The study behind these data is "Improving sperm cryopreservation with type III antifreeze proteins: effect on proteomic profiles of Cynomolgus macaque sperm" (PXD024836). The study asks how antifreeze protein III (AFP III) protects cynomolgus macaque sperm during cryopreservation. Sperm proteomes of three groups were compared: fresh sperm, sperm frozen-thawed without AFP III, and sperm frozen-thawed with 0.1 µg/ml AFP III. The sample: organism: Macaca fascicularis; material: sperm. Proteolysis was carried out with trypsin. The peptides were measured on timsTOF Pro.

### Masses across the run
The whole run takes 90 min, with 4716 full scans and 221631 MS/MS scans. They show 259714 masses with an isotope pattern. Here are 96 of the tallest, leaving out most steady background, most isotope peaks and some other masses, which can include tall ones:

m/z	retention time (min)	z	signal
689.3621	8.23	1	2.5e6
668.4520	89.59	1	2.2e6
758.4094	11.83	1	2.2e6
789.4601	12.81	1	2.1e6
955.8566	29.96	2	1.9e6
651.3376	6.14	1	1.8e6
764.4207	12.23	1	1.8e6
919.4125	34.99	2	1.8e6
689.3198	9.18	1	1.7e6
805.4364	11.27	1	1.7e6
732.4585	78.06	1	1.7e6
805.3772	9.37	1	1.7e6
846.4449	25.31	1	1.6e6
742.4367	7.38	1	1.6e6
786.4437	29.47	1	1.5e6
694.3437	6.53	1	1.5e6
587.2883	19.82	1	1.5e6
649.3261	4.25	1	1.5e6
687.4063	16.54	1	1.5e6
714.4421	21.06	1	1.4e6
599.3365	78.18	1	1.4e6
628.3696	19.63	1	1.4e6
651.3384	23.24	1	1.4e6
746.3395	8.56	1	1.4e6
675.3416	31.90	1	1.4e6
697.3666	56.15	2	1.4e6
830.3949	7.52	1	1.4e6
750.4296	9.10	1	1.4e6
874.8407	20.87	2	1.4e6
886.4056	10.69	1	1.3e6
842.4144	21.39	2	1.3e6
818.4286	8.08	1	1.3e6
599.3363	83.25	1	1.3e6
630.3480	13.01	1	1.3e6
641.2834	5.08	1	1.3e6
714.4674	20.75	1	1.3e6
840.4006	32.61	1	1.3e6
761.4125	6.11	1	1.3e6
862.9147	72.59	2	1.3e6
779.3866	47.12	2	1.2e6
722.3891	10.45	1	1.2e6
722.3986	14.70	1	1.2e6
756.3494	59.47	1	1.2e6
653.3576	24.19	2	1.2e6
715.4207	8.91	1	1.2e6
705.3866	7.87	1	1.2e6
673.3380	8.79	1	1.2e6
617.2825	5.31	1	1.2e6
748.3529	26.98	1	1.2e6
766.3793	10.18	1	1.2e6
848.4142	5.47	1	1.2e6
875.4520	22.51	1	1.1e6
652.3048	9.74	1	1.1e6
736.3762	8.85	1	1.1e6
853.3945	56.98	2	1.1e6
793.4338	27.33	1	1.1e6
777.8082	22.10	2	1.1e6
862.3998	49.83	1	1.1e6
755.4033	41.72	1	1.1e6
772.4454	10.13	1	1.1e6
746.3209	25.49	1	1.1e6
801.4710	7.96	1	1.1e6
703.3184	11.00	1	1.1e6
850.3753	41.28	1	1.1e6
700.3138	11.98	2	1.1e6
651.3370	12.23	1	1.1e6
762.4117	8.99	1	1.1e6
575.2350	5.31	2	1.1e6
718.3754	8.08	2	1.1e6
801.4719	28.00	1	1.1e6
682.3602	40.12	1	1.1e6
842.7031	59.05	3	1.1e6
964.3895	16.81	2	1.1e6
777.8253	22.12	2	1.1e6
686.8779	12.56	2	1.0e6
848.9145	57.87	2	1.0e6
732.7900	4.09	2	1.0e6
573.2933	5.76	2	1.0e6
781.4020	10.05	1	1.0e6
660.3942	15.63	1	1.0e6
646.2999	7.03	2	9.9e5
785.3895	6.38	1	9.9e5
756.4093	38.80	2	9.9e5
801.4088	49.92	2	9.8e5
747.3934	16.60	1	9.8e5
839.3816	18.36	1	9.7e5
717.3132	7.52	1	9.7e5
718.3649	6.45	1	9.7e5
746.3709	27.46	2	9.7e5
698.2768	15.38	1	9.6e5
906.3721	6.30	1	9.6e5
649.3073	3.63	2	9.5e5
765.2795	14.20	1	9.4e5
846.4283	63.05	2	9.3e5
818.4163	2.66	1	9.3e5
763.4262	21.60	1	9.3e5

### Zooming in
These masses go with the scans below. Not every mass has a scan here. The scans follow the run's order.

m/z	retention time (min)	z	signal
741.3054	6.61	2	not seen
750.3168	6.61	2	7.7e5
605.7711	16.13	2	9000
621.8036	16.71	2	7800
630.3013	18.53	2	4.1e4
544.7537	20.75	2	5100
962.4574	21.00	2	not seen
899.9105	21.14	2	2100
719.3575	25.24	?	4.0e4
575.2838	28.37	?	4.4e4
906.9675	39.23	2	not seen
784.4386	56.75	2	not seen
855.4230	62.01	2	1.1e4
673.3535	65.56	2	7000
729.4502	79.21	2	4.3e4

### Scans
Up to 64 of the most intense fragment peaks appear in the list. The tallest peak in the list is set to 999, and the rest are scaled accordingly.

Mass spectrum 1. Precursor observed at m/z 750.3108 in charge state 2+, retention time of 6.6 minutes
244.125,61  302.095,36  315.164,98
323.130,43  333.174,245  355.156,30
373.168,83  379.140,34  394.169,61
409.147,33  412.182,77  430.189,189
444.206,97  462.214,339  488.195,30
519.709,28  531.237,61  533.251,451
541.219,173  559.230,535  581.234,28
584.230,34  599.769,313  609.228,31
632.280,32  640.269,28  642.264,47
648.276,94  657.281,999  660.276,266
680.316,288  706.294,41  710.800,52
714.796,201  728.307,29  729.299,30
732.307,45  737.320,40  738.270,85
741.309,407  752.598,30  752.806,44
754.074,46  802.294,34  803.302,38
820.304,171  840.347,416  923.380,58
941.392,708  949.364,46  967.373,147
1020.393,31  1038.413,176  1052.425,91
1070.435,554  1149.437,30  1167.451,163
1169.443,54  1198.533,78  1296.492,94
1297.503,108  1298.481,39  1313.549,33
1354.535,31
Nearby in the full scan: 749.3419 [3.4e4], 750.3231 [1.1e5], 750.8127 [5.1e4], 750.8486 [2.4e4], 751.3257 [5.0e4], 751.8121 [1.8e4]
Likeliest peptide: ADDKETC(+57.02)FAEEGK
Confidence: 0.99
Interpreted peaks: 333.174 -> y3, 462.214 -> y4, 533.251 -> y5, 680.316 -> y6, 840.347 -> y7, 941.392 -> y8, 1070.435 -> y9, 1198.533 -> y10, 599.769 -> y10^2+, 1313.549 -> y11, 657.281 -> y11^2+, 714.796 -> y12^2+, 302.095 -> b3, 430.189 -> b4, 559.230 -> b5, 660.276 -> b6, 820.304 -> b7, 967.373 -> b8, 1038.413 -> b9, 519.709 -> b9^2+, 1167.451 -> b10, 584.230 -> b10^2+, 1296.492 -> b11, 315.164 -> y3-H2O, 444.206 -> y4-H2O, 923.380 -> y8-H2O, 1052.425 -> y9-H2O, 648.276 -> y11-H2O^2+, 412.182 -> b4-H2O, 541.219 -> b5-H2O, 642.264 -> b6-H2O, 802.294 -> b7-H2O, 949.364 -> b8-H2O, 1020.393 -> b9-H2O, 1149.437 -> b10-H2O, 531.237 -> a5, 632.280 -> a6, 741.309 -> precursor-H2O^2+, 244.125 -> int DK, 355.156 -> int DKE-H2O, 373.168 -> int DKE, 379.140 -> int C(+57.02)FA, 409.147 -> int TC(+57.02)F, 488.195 -> int DDKE, 1297.503 -> b11 13C

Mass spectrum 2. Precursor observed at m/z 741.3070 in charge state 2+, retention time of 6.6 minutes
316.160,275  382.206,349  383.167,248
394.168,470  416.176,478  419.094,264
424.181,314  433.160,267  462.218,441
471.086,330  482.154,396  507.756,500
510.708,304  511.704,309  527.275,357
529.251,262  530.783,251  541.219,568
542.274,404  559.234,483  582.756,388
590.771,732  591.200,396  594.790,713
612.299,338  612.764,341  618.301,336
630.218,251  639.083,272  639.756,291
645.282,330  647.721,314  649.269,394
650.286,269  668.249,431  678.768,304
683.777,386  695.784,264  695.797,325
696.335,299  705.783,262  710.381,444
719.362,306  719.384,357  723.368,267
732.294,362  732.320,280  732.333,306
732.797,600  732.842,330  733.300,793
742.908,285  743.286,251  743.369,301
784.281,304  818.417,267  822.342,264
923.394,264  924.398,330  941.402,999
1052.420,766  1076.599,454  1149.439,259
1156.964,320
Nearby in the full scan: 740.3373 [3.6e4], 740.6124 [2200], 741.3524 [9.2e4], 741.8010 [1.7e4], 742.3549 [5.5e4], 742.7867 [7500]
Likeliest peptide: ADDKET(-18.01)C(+57.02)FAEEGK
Confidence: 0.30
Competing matches: ADDKETC(+57.02)FAE(-18.01)EGK, 0.25; ADDKE(-18.01)TC(+57.02)FAEEGK, 0.25; another sequence or form, 0.20
Localization is not certain.
Interpreted peaks (first sequence): 462.218 -> y4, 923.394 -> y8, 1052.420 -> y9, 590.771 -> y10^2+, 705.783 -> y12^2+, 559.234 -> b5, 510.708 -> b9^2+, 1149.439 -> b10, 639.756 -> b11^2+, 668.249 -> b12^2+, 822.342 -> y7-H2O, 541.219 -> b5-H2O, 784.281 -> b7-H2O, 732.320 -> precursor-H2O^2+, 732.797 -> precursor-NH3^2+, 733.300 -> precursor-NH3^2+ 13C

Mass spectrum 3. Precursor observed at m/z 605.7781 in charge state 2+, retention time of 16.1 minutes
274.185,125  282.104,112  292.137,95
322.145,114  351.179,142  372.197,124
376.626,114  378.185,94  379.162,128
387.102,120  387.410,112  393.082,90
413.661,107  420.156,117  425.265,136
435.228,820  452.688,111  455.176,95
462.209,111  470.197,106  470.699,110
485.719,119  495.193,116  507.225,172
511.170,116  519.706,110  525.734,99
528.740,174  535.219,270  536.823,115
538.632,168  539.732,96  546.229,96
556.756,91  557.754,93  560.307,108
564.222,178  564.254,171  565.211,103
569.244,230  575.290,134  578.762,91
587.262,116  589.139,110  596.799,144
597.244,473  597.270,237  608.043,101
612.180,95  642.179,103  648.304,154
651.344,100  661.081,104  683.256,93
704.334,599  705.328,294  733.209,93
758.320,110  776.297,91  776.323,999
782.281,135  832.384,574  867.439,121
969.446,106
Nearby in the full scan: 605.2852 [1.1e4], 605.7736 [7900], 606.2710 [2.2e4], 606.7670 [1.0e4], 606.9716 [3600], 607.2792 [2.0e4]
Likeliest peptide: PGSHQGPDPYR
Confidence: 0.99
Interpreted peaks: 435.228 -> y3, 704.334 -> y6, 832.384 -> y7, 969.446 -> y8, 528.740 -> y9^2+, 379.162 -> b4, 507.225 -> b5, 564.254 -> b6, 776.323 -> b8, 546.229 -> b6-H2O, 322.145 -> b7-H2O^2+, 758.320 -> b8-H2O, 597.270 -> precursor-NH3^2+

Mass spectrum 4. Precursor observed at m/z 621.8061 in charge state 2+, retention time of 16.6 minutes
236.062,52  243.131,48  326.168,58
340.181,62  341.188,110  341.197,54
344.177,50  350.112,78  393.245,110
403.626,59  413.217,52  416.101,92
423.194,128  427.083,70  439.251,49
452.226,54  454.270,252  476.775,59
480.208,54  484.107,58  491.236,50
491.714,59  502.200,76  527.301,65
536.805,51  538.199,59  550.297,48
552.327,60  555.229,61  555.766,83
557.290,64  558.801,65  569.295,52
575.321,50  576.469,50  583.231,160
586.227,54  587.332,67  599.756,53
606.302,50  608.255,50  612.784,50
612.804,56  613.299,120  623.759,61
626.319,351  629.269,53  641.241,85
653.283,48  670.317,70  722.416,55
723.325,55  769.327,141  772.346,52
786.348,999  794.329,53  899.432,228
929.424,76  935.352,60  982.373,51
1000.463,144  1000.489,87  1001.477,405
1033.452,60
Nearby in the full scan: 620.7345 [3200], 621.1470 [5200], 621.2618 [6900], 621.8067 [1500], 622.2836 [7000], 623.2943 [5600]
Likeliest peptide: ELTIC(+57.02)GDLHGK
Confidence: 0.80
Competing matches: EITIC(+57.02)GDLHGK, 0.20
Mass alone cannot separate the I and L versions.
Interpreted peaks (first sequence): 341.197 -> y3, 454.270 -> y4, 569.295 -> y5, 626.319 -> y6, 786.348 -> y7, 899.432 -> y8, 1000.489 -> y9, 557.290 -> y10^2+, 243.131 -> b2, 344.177 -> b3, 769.327 -> y7-NH3, 326.168 -> b3-H2O, 439.251 -> b4-H2O, 612.804 -> precursor-H2O^2+, 613.299 -> precursor-NH3^2+, 423.194 -> int GDLH

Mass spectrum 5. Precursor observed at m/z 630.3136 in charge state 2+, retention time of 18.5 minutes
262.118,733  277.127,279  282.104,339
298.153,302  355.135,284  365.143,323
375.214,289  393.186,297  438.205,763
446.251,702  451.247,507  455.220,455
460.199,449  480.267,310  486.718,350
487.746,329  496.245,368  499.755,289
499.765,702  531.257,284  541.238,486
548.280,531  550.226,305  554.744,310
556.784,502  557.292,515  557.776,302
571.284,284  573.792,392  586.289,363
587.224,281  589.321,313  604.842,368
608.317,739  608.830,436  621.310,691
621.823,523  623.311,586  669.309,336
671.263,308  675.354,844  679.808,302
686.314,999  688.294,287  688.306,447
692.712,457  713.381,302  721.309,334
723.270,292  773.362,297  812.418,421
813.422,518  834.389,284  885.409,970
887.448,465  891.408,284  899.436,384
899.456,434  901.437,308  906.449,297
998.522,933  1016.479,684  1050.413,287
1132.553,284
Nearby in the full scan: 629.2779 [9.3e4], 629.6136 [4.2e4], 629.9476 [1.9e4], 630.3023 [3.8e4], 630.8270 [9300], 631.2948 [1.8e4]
Likeliest peptide: FNVSHTQALDK
Confidence: 0.99
Interpreted peaks: 446.251 -> y4, 675.354 -> y6, 812.418 -> y7, 899.456 -> y8, 998.522 -> y9, 499.765 -> y9^2+, 556.784 -> y10^2+, 262.118 -> b2, 686.314 -> b6, 885.409 -> b8, 499.755 -> b9^2+, 557.292 -> y5-NH3, 548.280 -> y10-NH3^2+, 669.309 -> b6-NH3, 621.310 -> precursor-H2O^2+, 438.205 -> int NVSH

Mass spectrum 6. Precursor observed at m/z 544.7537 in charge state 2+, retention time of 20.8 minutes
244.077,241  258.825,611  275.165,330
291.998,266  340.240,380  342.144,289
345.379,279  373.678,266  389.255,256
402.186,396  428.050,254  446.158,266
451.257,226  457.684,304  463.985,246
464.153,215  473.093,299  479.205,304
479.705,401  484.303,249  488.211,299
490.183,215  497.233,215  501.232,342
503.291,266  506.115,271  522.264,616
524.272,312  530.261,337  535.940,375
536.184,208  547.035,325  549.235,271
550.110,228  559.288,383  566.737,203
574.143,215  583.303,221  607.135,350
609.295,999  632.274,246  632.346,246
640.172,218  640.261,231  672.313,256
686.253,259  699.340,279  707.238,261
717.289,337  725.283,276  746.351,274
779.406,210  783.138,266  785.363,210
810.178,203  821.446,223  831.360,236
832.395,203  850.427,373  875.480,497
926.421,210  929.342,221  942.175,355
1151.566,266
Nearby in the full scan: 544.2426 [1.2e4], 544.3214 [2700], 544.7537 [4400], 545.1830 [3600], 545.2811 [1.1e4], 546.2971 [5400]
Likeliest peptide: LGDGHSYSPR
Confidence: 0.99
Interpreted peaks: 522.264 -> y4, 609.295 -> y5, 746.351 -> y6, 373.678 -> y6^2+, 402.186 -> y7^2+, 488.211 -> y9^2+, 785.363 -> y7-H2O, 479.205 -> y9-H2O^2+, 479.705 -> y9-NH3^2+, 549.235 -> b6-H2O

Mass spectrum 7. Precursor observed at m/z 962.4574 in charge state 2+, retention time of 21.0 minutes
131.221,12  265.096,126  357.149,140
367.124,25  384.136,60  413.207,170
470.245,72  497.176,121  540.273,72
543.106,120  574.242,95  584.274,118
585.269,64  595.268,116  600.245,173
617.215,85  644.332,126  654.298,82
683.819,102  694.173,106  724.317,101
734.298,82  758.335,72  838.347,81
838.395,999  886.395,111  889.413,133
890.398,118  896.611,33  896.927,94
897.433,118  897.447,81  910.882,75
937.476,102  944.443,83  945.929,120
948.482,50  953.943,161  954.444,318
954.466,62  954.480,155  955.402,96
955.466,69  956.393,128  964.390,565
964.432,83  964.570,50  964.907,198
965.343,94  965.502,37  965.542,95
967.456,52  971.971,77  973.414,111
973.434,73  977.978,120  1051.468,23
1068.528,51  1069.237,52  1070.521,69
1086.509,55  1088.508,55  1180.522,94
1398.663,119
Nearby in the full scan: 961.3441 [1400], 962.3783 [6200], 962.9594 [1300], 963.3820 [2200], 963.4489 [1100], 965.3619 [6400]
Likeliest peptide: no confident match

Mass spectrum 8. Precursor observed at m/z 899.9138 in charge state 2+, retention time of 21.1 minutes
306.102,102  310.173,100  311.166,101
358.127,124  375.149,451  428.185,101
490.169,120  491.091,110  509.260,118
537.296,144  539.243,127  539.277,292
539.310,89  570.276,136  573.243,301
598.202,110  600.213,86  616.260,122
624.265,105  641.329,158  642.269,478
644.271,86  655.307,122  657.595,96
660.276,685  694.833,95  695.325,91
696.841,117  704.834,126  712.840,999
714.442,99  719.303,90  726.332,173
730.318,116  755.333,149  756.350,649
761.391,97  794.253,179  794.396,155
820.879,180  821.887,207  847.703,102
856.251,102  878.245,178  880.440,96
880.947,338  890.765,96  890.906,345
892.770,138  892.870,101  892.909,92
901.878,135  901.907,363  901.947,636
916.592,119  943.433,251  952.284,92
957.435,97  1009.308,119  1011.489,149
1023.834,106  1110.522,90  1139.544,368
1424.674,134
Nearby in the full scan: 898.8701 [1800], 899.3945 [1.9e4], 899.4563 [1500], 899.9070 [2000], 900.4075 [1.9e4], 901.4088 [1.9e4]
Likeliest peptide: SAESPTSPVTSDTGSTFK
Confidence: 0.90
Interpreted peaks: 539.277 -> y5, 943.433 -> y9, 1139.544 -> y11, 570.276 -> y11^2+, 1424.674 -> y14, 712.840 -> y14^2+, 756.350 -> y15^2+, 820.879 -> y16^2+, 375.149 -> b4, 573.243 -> b6, 660.276 -> b7, 957.435 -> b10, 655.307 -> y13-H2O^2+, 642.269 -> b7-H2O, 890.906 -> precursor-H2O^2+

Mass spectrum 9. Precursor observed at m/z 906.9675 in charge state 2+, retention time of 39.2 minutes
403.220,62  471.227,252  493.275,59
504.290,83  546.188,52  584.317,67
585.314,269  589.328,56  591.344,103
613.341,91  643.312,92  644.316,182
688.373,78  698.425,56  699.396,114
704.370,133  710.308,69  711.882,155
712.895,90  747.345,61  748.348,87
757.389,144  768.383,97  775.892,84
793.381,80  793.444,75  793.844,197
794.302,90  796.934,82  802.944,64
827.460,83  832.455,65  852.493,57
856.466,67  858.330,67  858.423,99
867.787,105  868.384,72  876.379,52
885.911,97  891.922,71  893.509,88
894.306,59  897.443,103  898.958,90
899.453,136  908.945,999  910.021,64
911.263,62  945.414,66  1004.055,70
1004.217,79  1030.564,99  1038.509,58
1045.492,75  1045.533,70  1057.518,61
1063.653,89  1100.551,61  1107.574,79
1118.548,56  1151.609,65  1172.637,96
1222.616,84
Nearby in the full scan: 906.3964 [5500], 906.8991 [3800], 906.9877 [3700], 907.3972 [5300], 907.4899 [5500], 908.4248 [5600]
Likeliest peptide: GYHLLLASTTLQPDQR
Confidence: 0.50
Competing matches: another sequence or form, 0.50
Interpreted peaks: 643.312 -> y5, 1045.533 -> y9, 796.934 -> y14^2+, 471.227 -> b4, 584.317 -> b5

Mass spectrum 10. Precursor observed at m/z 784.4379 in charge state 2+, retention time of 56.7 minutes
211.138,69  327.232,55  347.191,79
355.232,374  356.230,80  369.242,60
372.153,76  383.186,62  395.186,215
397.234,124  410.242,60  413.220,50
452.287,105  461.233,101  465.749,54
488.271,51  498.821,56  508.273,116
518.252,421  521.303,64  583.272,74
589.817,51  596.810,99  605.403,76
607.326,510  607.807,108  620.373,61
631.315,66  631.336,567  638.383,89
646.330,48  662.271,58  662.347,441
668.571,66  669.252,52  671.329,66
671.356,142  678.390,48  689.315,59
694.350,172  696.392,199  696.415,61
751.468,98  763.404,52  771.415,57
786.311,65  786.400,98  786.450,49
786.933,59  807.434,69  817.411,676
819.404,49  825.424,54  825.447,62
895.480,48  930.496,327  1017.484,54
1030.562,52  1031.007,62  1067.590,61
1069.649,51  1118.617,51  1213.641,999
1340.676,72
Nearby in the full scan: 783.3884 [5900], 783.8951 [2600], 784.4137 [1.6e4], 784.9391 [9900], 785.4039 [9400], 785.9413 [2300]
Likeliest peptide: LLQPSVIWIGNAEK
Confidence: 0.99
Interpreted peaks: 347.191 -> y3, 461.233 -> y4, 518.252 -> y5, 631.336 -> y6, 817.411 -> y7, 930.496 -> y8, 465.749 -> y8^2+, 1213.641 -> y11, 607.326 -> y11^2+, 671.356 -> y12^2+, 355.232 -> b3, 452.287 -> b4, 638.383 -> b6, 751.468 -> b7, 662.347 -> y12-H2O^2+, 521.303 -> b5-H2O, 620.373 -> b6-H2O, 327.232 -> a3

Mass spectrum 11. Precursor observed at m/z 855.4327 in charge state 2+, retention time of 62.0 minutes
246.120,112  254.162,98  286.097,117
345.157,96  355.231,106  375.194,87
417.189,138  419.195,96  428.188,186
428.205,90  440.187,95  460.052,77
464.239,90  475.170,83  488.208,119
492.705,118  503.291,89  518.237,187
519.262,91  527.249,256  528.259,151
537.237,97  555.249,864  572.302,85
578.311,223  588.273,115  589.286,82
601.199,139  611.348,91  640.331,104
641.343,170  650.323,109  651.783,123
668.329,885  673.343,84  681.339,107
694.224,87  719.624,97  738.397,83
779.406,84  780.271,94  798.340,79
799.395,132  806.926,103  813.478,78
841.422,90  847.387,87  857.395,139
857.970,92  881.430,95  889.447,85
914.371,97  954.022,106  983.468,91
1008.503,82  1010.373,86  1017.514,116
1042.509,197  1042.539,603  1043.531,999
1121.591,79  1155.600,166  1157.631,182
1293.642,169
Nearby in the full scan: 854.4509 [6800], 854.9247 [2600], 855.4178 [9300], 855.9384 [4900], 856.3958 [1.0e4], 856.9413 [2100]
Likeliest peptide: LMLC(+57.02)ALQTIYGAEAR
Confidence: 0.40
Competing matches: another sequence or form, 0.60
Interpreted peaks: 375.194 -> y3, 779.406 -> y7, 1008.503 -> y9, 1121.591 -> y10, 518.237 -> b4, 589.286 -> b5, 668.329 -> y12-NH3^2+

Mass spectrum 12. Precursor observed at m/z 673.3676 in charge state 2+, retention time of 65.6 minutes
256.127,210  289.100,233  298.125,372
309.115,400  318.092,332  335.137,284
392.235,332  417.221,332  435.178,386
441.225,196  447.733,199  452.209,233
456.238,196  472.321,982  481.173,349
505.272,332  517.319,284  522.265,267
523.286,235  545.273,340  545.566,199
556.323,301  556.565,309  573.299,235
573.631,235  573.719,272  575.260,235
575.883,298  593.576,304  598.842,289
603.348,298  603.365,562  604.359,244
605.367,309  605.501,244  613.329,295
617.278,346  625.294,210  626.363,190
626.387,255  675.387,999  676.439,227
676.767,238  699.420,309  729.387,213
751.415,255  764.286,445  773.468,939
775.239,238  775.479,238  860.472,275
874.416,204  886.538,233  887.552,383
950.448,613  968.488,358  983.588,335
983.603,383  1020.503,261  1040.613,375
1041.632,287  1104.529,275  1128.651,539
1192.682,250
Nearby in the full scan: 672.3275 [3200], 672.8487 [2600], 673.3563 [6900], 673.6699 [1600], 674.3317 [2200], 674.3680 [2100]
Likeliest peptide: MSSGPLVAMILAR
Confidence: 0.99
Interpreted peaks: 472.321 -> y4, 603.365 -> y5, 773.468 -> y7, 886.538 -> y8, 983.603 -> y9, 1040.613 -> y10, 874.416 -> b9, 598.842 -> y12-H2O^2+

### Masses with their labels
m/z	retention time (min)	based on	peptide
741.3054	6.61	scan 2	ADDKET(-18.01)C(+57.02)FAEEGK (only a guess)
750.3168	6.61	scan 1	ADDKETC(+57.02)FAEEGK
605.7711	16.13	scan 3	PGSHQGPDPYR
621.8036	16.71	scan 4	ELTIC(+57.02)GDLHGK (I or L uncertain)
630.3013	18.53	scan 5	FNVSHTQALDK
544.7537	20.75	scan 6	LGDGHSYSPR
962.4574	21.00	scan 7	unknown
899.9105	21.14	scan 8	SAESPTSPVTSDTGSTFK
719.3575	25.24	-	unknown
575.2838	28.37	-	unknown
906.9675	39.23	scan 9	GYHLLLASTTLQPDQR (only a guess)
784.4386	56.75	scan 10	LLQPSVIWIGNAEK
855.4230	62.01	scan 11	LMLC(+57.02)ALQTIYGAEAR (only a guess)
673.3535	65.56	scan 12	MSSGPLVAMILAR
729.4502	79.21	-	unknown